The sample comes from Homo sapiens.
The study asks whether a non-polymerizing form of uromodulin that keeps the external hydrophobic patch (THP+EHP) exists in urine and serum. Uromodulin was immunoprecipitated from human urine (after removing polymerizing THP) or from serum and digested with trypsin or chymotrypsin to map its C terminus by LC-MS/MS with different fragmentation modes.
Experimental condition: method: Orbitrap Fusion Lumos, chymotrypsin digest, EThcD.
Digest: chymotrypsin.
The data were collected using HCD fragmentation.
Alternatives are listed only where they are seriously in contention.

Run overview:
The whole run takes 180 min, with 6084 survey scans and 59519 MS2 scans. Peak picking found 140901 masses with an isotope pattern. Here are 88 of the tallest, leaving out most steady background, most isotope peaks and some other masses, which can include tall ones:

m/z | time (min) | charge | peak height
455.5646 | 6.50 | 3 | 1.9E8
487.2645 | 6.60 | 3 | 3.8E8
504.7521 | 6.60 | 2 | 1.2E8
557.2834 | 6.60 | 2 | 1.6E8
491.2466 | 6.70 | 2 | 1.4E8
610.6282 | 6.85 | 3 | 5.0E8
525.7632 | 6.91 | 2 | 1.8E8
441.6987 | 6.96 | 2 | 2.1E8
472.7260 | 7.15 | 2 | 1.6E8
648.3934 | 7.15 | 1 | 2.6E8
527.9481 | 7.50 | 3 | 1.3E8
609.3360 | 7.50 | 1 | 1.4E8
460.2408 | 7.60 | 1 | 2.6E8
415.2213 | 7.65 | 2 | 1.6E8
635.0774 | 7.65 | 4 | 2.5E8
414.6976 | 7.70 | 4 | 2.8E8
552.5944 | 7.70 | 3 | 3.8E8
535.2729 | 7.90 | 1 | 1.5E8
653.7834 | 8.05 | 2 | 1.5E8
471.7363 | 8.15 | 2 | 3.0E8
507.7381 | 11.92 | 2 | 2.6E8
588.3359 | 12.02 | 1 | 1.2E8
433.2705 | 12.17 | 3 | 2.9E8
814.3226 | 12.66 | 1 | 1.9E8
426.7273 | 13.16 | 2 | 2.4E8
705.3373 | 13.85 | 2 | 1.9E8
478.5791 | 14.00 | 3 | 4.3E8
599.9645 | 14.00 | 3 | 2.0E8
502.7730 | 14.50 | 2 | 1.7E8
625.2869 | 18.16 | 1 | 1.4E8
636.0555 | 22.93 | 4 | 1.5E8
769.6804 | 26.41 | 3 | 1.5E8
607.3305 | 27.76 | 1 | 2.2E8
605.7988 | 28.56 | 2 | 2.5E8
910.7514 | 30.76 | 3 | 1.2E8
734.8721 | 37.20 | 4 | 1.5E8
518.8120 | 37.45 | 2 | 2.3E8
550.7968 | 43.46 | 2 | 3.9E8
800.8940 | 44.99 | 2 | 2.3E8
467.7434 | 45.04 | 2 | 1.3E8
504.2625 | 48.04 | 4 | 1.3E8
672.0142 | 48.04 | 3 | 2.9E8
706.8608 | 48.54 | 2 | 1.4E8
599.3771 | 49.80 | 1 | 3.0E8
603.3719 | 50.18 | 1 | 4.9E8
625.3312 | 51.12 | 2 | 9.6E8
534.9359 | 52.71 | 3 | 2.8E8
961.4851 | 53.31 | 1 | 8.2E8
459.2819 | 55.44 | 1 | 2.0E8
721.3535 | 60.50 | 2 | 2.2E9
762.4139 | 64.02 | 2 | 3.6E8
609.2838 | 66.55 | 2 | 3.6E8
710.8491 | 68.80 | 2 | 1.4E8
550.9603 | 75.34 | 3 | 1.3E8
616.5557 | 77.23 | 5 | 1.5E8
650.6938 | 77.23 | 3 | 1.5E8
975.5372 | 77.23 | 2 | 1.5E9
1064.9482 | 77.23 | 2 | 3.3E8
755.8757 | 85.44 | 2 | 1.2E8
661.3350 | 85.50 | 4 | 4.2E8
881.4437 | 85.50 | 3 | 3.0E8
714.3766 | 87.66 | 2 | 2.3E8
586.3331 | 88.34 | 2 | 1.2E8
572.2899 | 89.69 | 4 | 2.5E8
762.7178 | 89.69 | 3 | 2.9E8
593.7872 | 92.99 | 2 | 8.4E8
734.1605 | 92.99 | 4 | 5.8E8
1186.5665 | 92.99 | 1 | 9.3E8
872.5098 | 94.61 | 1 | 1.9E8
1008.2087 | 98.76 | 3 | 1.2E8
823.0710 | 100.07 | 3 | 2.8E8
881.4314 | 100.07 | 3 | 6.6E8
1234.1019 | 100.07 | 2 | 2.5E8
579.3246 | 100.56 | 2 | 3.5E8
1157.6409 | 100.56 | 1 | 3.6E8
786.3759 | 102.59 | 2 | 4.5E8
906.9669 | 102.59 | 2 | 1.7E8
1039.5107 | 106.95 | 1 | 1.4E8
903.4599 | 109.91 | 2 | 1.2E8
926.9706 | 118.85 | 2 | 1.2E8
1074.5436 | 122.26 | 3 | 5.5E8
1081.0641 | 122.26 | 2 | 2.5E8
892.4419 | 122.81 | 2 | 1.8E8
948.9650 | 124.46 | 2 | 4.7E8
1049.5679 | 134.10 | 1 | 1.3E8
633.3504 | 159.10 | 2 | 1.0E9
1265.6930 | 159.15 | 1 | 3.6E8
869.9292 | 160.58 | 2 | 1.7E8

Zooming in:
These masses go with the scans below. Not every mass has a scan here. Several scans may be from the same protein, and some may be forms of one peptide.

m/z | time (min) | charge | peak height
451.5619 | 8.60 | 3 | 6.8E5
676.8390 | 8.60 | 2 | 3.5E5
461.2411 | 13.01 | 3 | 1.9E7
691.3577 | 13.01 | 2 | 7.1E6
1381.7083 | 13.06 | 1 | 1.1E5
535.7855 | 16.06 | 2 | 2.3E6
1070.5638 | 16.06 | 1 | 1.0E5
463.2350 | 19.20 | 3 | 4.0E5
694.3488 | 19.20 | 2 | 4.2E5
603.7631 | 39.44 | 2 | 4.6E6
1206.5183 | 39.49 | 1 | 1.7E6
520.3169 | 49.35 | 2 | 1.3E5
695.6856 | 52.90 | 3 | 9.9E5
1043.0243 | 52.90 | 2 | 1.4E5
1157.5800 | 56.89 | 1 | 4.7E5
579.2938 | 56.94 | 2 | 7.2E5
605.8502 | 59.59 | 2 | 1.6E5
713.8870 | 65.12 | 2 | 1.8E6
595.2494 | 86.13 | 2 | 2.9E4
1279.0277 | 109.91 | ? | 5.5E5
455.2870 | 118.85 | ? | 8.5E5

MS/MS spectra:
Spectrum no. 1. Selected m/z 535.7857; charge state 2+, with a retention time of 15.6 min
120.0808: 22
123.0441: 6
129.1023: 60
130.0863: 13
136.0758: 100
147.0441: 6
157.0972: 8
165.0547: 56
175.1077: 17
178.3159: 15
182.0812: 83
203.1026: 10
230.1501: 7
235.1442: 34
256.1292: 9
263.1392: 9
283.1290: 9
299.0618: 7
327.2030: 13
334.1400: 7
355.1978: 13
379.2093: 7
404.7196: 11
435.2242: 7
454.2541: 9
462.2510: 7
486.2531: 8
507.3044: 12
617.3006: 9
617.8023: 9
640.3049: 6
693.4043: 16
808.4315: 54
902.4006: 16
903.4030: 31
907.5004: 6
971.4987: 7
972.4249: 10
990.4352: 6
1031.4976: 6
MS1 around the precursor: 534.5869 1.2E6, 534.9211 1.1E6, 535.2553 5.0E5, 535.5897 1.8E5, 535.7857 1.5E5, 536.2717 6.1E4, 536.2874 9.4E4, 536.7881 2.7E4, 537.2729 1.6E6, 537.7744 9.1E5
Peak annotations:
| m/z | ion |
|---|---|
| 379.2093 | y3+ |
| 507.3044 | y4+ |
| 693.4043 | y6+ |
| 808.4315 | y7+ |
| 404.7196 | y7++ |
| 907.5004 | y8+ |
| 454.2541 | y8++ |
| 263.1392 | b2+ |
| 235.1442 | a2+ |
| 120.0808 | imm(F) |
| 136.0758 | imm(Y) |
Likeliest peptide: YVDSVKGRF (confidence 0.99)
Source protein: Immunoglobulin heavy variable 3-7 (IGHV3-7, P01780)

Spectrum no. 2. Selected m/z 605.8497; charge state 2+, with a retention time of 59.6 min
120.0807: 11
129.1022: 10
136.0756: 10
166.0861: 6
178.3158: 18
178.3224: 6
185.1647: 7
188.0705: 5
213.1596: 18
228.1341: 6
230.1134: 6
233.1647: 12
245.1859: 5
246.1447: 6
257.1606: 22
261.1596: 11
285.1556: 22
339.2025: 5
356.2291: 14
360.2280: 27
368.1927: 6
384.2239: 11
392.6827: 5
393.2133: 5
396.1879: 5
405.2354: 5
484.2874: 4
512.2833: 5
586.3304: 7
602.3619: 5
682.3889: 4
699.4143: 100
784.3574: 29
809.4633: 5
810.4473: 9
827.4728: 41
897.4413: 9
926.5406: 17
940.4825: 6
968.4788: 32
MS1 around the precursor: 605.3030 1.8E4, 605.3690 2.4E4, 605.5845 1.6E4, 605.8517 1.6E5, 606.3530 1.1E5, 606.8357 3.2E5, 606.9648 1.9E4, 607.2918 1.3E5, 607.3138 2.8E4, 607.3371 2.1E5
Peak annotations:
| m/z | ion |
|---|---|
| 602.3619 | y6+ |
| 699.4143 | y7+ |
| 827.4728 | y8+ |
| 926.5406 | y9+ |
| 285.1556 | b4+ |
| 384.2239 | b5+ |
| 512.2833 | b6+ |
| 682.3889 | y7-NH3+ |
| 809.4633 | y8-H2O+ |
| 810.4473 | y8-NH3+ |
| 405.2354 | y8-H2O++ |
| 257.1606 | a4+ |
| 356.2291 | a5+ |
| 484.2874 | a6+ |
| 185.1647 | internal-LV-CO |
| 213.1596 | internal-LV |
| 228.1341 | internal-VQ |
Likeliest peptide: GGGLVQPGGSLRL (confidence 0.90)
Source protein: Immunoglobulin heavy variable 3-7 (IGHV3-7, P01780) (or a close relative)

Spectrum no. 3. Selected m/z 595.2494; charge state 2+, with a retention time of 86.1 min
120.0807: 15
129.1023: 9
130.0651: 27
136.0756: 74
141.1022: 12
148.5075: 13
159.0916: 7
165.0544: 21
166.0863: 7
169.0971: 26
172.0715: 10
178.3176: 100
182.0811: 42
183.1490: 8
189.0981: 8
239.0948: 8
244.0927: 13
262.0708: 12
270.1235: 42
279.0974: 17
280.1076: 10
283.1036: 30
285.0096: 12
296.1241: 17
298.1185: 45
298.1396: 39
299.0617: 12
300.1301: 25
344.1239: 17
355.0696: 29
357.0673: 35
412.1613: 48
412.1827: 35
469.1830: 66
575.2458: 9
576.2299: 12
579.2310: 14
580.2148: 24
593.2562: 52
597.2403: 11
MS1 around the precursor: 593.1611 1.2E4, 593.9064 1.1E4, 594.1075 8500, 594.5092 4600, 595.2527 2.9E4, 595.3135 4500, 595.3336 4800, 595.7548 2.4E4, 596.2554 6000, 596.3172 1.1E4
Peak annotations:
| m/z | ion |
|---|---|
| 182.0811 | y1+ |
| 296.1241 | y2+ |
| 593.2562 | y5+ |
| 298.1185 | b2+ |
| 412.1613 | b3+ |
| 469.1830 | b4+ |
| 597.2403 | b5+ |
| 279.0974 | y2-NH3+ |
| 575.2458 | y5-H2O+ |
| 576.2299 | y5-NH3+ |
| 280.1076 | b2-H2O+ |
| 579.2310 | b5-H2O+ |
| 580.2148 | b5-NH3+ |
| 270.1235 | a2+ |
| 141.1022 | internal-PA-CO |
| 169.0971 | internal-PA |
| 172.0715 | internal-NG |
| 244.0927 | internal-EN |
| 298.1396 | internal-PAE |
| 300.1301 | internal-NGQ |
| 412.1827 | internal-PAEN |
| 136.0756 | imm(Y) |
| 159.0916 | imm(W) |
Likeliest peptide: (-17.03)-QWNGQPAENY (confidence 0.99)

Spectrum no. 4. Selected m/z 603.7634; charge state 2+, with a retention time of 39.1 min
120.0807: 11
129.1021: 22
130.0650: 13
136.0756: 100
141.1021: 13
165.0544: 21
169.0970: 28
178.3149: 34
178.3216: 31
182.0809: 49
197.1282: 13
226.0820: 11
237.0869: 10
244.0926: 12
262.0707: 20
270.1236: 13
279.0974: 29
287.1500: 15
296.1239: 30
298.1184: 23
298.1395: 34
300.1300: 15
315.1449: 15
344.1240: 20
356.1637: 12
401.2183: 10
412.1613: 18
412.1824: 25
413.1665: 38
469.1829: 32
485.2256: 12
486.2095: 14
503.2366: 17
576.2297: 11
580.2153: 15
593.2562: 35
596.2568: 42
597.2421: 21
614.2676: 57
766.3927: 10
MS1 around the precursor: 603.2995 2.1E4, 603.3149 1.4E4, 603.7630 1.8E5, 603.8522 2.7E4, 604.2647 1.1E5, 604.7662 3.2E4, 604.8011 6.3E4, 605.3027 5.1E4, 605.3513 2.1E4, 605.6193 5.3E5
Against scan 3, this peptide measures about 17.03 Da heavier. Recurring here: scan 3's y1+, y2+ and y5+. Shifted by that mass: scan 3's b2+ to 315.1449, b4+ to 486.2095, b5+ to 614.2676.
Peak annotations:
| m/z | ion |
|---|---|
| 182.0809 | y1+ |
| 296.1239 | y2+ |
| 593.2562 | y5+ |
| 315.1449 | b2+ |
| 486.2095 | b4+ |
| 614.2676 | b5+ |
| 279.0974 | y2-NH3+ |
| 576.2297 | y5-NH3+ |
| 298.1184 | b2-NH3+ |
| 412.1613 | b3-NH3+ |
| 469.1829 | b4-NH3+ |
| 596.2568 | b5-H2O+ |
| 597.2421 | b5-NH3+ |
| 287.1500 | a2+ |
| 141.1021 | internal-PA-CO |
| 169.0970 | internal-PA |
| 226.0820 | internal-EN-H2O |
| 244.0926 | internal-EN |
| 298.1395 | internal-PAE |
| 300.1300 | internal-NGQ |
| 412.1824 | internal-PAEN |
| 136.0756 | imm(Y) |
Likeliest peptide: QWNGQPAENY (confidence 0.99)

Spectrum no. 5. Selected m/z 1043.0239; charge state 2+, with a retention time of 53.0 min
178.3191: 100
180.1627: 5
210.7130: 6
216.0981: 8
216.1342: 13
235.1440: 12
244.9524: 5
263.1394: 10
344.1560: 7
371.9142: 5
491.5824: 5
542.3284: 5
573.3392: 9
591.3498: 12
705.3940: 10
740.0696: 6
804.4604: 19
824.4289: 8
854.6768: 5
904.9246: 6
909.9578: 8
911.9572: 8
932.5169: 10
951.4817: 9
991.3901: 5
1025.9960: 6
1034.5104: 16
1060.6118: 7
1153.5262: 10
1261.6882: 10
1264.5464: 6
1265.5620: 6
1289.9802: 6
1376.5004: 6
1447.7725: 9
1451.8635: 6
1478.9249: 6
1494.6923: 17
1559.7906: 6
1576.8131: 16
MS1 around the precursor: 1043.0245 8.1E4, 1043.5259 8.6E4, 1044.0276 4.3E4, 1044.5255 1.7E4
Peak annotations:
| m/z | ion |
|---|---|
| 1153.5262 | y10+ |
| 1494.6923 | y13+ |
| 911.9572 | y16++ |
| 263.1394 | b2+ |
| 591.3498 | b5+ |
| 705.3940 | b6+ |
| 804.4604 | b7+ |
| 932.5169 | b8+ |
| 1060.6118 | b9+ |
| 1261.6882 | b11+ |
| 1447.7725 | b12+ |
| 1576.8131 | b13+ |
| 824.4289 | b14++ |
| 909.9578 | b16++ |
| 1264.5464 | y11-NH3+ |
| 573.3392 | b5-H2O+ |
| 1559.7906 | b13-NH3+ |
| 951.4817 | b17-H2O++ |
| 235.1440 | a2+ |
| 1034.5104 | parent-NH3++ |
| 216.0981 | internal-NT |
| 216.1342 | internal-SK |
| 344.1560 | internal-AGNT |
Likeliest peptide: VYSKLNVQKSNWEAGNTF (confidence 0.99)

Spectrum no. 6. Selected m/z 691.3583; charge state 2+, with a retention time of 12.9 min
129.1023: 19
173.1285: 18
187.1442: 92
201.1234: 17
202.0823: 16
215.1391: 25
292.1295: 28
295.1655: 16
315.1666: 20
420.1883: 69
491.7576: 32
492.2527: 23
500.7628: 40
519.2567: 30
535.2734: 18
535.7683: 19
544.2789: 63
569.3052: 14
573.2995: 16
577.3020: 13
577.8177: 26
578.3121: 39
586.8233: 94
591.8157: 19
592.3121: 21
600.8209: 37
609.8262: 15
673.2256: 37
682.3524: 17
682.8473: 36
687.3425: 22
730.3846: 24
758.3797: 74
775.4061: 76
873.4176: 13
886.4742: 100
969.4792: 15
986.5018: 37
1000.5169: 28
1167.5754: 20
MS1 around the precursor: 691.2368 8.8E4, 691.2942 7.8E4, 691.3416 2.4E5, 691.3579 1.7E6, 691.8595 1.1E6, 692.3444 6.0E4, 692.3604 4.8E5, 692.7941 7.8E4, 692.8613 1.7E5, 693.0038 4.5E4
Peak annotations:
| m/z | ion |
|---|---|
| 295.1655 | y2+ |
| 1167.5754 | y10+ |
| 215.1391 | b2+ |
| 573.2995 | b5+ |
| 687.3425 | b6+ |
| 758.3797 | b7+ |
| 886.4742 | b8+ |
| 1000.5169 | b9+ |
| 500.7628 | b9++ |
| 544.2789 | b10++ |
| 600.8209 | b11++ |
| 491.7576 | b9-H2O++ |
| 492.2527 | b9-NH3++ |
| 535.2734 | b10-H2O++ |
| 535.7683 | b10-NH3++ |
| 591.8157 | b11-H2O++ |
| 592.3121 | b11-NH3++ |
| 187.1442 | a2+ |
| 730.3846 | a7+ |
| 682.3524 | parent-H2O++ |
| 682.8473 | parent-NH3++ |
| 173.1285 | internal-IS-CO |
| 201.1234 | internal-IS |
| 202.0823 | internal-NS |
| 315.1666 | internal-NSL |
Likeliest peptide: TISRDNAKNSLY (confidence 0.99)
Source protein: Immunoglobulin heavy variable 3-7 (IGHV3-7, P01780) (or a close relative)

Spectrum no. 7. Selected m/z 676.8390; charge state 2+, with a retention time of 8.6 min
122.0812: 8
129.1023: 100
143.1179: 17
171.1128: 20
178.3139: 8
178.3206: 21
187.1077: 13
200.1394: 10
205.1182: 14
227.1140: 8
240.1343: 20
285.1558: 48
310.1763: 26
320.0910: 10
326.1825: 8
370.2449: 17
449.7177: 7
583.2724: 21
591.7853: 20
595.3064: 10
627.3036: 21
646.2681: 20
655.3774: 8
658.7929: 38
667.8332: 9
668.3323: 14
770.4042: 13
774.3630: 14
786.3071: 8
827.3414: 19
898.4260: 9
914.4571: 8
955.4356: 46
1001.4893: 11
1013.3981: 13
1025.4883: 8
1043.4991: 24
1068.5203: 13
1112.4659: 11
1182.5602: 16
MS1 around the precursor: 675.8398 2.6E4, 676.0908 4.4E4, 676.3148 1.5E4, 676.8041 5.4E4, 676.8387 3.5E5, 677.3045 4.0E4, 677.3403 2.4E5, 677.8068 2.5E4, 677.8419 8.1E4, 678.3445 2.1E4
Peak annotations:
| m/z | ion |
|---|---|
| 310.1763 | y2+ |
| 583.2724 | y5+ |
| 827.3414 | y7+ |
| 955.4356 | y8+ |
| 1068.5203 | y9+ |
| 1182.5602 | y10+ |
| 591.7853 | y10++ |
| 627.3036 | y11++ |
| 171.1128 | b2+ |
| 285.1558 | b3+ |
| 655.3774 | b6+ |
| 770.4042 | b7+ |
| 914.4571 | b9+ |
| 1043.4991 | b10+ |
| 1025.4883 | b10-H2O+ |
| 143.1179 | a2+ |
| 667.8332 | parent-H2O++ |
| 668.3323 | parent-H2O++ iso1 |
Likeliest peptide: VANIKQ(+0.98)DGSEKY (confidence 0.99)
Source protein: Immunoglobulin heavy variable 3-7 (IGHV3-7, P01780)

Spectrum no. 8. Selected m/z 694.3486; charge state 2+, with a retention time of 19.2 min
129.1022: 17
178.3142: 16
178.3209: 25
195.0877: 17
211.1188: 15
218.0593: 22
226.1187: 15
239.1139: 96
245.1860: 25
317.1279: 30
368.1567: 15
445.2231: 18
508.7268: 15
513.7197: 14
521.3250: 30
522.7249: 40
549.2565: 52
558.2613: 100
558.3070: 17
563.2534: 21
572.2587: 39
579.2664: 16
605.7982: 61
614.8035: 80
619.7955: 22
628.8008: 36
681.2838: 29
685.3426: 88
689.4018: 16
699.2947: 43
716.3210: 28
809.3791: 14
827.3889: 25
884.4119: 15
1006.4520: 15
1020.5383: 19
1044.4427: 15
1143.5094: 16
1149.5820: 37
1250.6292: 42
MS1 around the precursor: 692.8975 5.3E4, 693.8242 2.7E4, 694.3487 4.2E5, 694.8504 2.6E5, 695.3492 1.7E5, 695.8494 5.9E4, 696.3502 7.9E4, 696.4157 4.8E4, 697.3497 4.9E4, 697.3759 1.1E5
Peak annotations:
| m/z | ion |
|---|---|
| 245.1860 | y2+ |
| 689.4018 | y6+ |
| 1020.5383 | y9+ |
| 1149.5820 | y10+ |
| 1250.6292 | y11+ |
| 239.1139 | b2+ |
| 368.1567 | b3+ |
| 699.2947 | b6+ |
| 827.3889 | b7+ |
| 884.4119 | b8+ |
| 1044.4427 | b9+ |
| 522.7249 | b9++ |
| 1143.5094 | b10+ |
| 572.2587 | b10++ |
| 628.8008 | b11++ |
| 681.2838 | b6-H2O+ |
| 809.3791 | b7-H2O+ |
| 513.7197 | b9-H2O++ |
| 563.2534 | b10-H2O++ |
| 619.7955 | b11-H2O++ |
| 211.1188 | a2+ |
| 685.3426 | parent-H2O++ |
| 218.0593 | internal-GC(+57.02) |
| 317.1279 | internal-GC(+57.02)V |
| 445.2231 | internal-KGC(+57.02)V |
Likeliest peptide: HTETTEKGC(+57.02)VLL (confidence 0.99)
Source protein: Alpha-2-macroglobulin (A2M, P01023)

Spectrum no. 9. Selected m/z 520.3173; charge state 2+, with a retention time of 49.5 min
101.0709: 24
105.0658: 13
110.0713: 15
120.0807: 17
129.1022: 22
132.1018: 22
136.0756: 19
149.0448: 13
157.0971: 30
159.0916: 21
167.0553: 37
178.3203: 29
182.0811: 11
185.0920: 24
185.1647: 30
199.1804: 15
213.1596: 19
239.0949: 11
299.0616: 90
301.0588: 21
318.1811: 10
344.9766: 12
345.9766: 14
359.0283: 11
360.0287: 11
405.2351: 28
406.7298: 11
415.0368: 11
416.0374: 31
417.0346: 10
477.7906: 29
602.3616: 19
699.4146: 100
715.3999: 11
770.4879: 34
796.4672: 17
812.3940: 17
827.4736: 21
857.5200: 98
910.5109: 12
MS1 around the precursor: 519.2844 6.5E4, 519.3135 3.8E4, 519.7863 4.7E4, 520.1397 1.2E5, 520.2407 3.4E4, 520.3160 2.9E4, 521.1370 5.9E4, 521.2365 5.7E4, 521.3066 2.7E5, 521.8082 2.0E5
Compared with scan 2, this peptide measures about 171.06 Da lighter. The peaks in common include that scan's y6+, y7+ and y8+. Shifted by that mass: that scan's b5+ to 213.1596 (b2+ here).
Peak annotations:
| m/z | ion |
|---|---|
| 132.1018 | y1+ |
| 602.3616 | y6+ |
| 699.4146 | y7+ |
| 827.4736 | y8+ |
| 213.1596 | b2+ |
| 405.2351 | y8-H2O++ |
| 185.1647 | a2+ |
| 101.0709 | imm(Q) |
Likeliest peptide: LVQPGGSLRL (confidence 0.90)
Source protein: Immunoglobulin heavy variable 3-7 (IGHV3-7, P01780) (or a close relative)

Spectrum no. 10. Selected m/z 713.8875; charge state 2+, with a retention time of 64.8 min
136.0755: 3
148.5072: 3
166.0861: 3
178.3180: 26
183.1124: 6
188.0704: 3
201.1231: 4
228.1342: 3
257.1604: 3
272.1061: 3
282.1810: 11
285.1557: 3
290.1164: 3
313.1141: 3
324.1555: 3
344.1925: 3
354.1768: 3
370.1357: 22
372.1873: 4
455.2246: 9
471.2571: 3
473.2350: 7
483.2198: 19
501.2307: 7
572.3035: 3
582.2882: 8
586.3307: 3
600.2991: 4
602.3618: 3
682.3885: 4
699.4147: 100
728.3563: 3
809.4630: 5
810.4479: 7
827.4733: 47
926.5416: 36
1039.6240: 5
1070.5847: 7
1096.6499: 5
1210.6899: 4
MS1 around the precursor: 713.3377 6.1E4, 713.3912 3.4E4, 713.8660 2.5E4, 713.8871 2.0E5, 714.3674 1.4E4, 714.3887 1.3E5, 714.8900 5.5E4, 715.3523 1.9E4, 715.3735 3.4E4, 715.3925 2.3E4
Relative to scan 2, the neutral mass is about 216.08 Da heavier. Recurring here: that scan's y6+, y7+, y8+ and y9+. Moved by the same mass: scan 2's b4+ to 501.2307 (b6+ here), b5+ to 600.2991 (b7+ here), b6+ to 728.3563 (b8+ here).
Peak annotations:
| m/z | ion |
|---|---|
| 602.3618 | y6+ |
| 699.4147 | y7+ |
| 827.4733 | y8+ |
| 926.5416 | y9+ |
| 1039.6240 | y10+ |
| 1096.6499 | y11+ |
| 1210.6899 | y13+ |
| 501.2307 | b6+ |
| 600.2991 | b7+ |
| 728.3563 | b8+ |
| 682.3885 | y7-NH3+ |
| 809.4630 | y8-H2O+ |
| 810.4479 | y8-NH3+ |
| 313.1141 | b4-H2O+ |
| 370.1357 | b5-H2O+ |
| 483.2198 | b6-H2O+ |
| 582.2882 | b7-H2O+ |
| 473.2350 | a6+ |
| 572.3035 | a7+ |
| 183.1124 | internal-SL-H2O |
| 201.1231 | internal-SL |
| 228.1342 | internal-VQ |
| 285.1557 | internal-GGGL |
Likeliest peptide: ESGGGLVQPGGSLRL (confidence 0.99)
Source protein: Immunoglobulin heavy variable 3-7 (IGHV3-7, P01780) (or a close relative)

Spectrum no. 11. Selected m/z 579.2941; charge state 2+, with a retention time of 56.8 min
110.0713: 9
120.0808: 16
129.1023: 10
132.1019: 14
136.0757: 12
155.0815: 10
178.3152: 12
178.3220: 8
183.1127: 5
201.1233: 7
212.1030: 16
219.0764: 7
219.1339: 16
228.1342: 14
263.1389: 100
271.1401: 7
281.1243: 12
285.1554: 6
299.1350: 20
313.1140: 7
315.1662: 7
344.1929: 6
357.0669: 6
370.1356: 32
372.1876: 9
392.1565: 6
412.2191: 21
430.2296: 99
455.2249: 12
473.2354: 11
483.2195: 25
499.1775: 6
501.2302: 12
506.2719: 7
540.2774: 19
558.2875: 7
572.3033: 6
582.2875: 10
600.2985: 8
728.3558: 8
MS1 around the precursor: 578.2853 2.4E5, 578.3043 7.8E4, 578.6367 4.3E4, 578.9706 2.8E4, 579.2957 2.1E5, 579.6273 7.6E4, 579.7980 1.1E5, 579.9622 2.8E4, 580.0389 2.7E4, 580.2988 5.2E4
Compared with scan 10, this peptide measures about 269.19 Da lighter. Shared peaks include that scan's b6+, b7+ and b8+. Shifted by that mass: that scan's y7+ to 430.2296 (y5+ here), y8+ to 558.2875 (y6+ here).
Peak annotations:
| m/z | ion |
|---|---|
| 132.1019 | y1+ |
| 219.1339 | y2+ |
| 430.2296 | y5+ |
| 558.2875 | y6+ |
| 501.2302 | b6+ |
| 600.2985 | b7+ |
| 728.3558 | b8+ |
| 201.1233 | y2-H2O+ |
| 315.1662 | y4-H2O+ |
| 412.2191 | y5-H2O+ |
| 540.2774 | y6-H2O+ |
| 313.1140 | b4-H2O+ |
| 370.1356 | b5-H2O+ |
| 483.2195 | b6-H2O+ |
| 582.2875 | b7-H2O+ |
| 473.2354 | a6+ |
| 572.3033 | a7+ |
| 155.0815 | internal-PG |
| 212.1030 | internal-PGG |
| 228.1342 | internal-VQ |
| 285.1554 | internal-GGGL |
| 299.1350 | internal-PGGS |
Likeliest peptide: ESGGGLVQPGGSL (confidence 0.90)
Source protein: Immunoglobulin heavy variable 3-7 (IGHV3-7, P01780) (or a close relative)

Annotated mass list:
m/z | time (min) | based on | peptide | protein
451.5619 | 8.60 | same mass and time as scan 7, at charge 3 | VANIKQ(+0.98)DGSEKY | IGHV3-7
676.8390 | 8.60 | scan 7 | VANIKQ(+0.98)DGSEKY | IGHV3-7
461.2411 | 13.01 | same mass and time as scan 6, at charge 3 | TISRDNAKNSLY | IGHV3-7 (or a close relative)
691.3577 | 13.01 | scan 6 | TISRDNAKNSLY | IGHV3-7 (or a close relative)
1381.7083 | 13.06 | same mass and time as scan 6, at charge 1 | TISRDNAKNSLY | IGHV3-7 (or a close relative)
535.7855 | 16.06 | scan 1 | YVDSVKGRF | IGHV3-7
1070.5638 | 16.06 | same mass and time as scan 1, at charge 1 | YVDSVKGRF | IGHV3-7
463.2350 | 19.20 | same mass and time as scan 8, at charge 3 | HTETTEKGC(+57.02)VLL | A2M
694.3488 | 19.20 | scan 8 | HTETTEKGC(+57.02)VLL | A2M
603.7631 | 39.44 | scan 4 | QWNGQPAENY | -
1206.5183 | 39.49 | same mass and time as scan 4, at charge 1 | QWNGQPAENY | -
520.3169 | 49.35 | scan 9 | LVQPGGSLRL | IGHV3-7 (or a close relative)
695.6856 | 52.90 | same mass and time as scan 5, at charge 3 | VYSKLNVQKSNWEAGNTF | -
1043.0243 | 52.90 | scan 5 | VYSKLNVQKSNWEAGNTF | -
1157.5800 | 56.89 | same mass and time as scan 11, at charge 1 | ESGGGLVQPGGSL | IGHV3-7 (or a close relative)
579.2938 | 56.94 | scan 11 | ESGGGLVQPGGSL | IGHV3-7 (or a close relative)
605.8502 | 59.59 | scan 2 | GGGLVQPGGSLRL | IGHV3-7 (or a close relative)
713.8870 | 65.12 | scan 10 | ESGGGLVQPGGSLRL | IGHV3-7 (or a close relative)
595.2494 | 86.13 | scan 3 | (-17.03)-QWNGQPAENY | -
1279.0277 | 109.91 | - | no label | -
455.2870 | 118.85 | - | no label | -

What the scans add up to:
- Scans 1, 2, 6, 7, 9, 10 and 11: 7 peptides of Immunoglobulin heavy variable 3-7 (IGHV3-7, P01780). These scans cover residues 25-39 and 67-99 of its 117 residues. 5 of the peptides could also come from a close relative.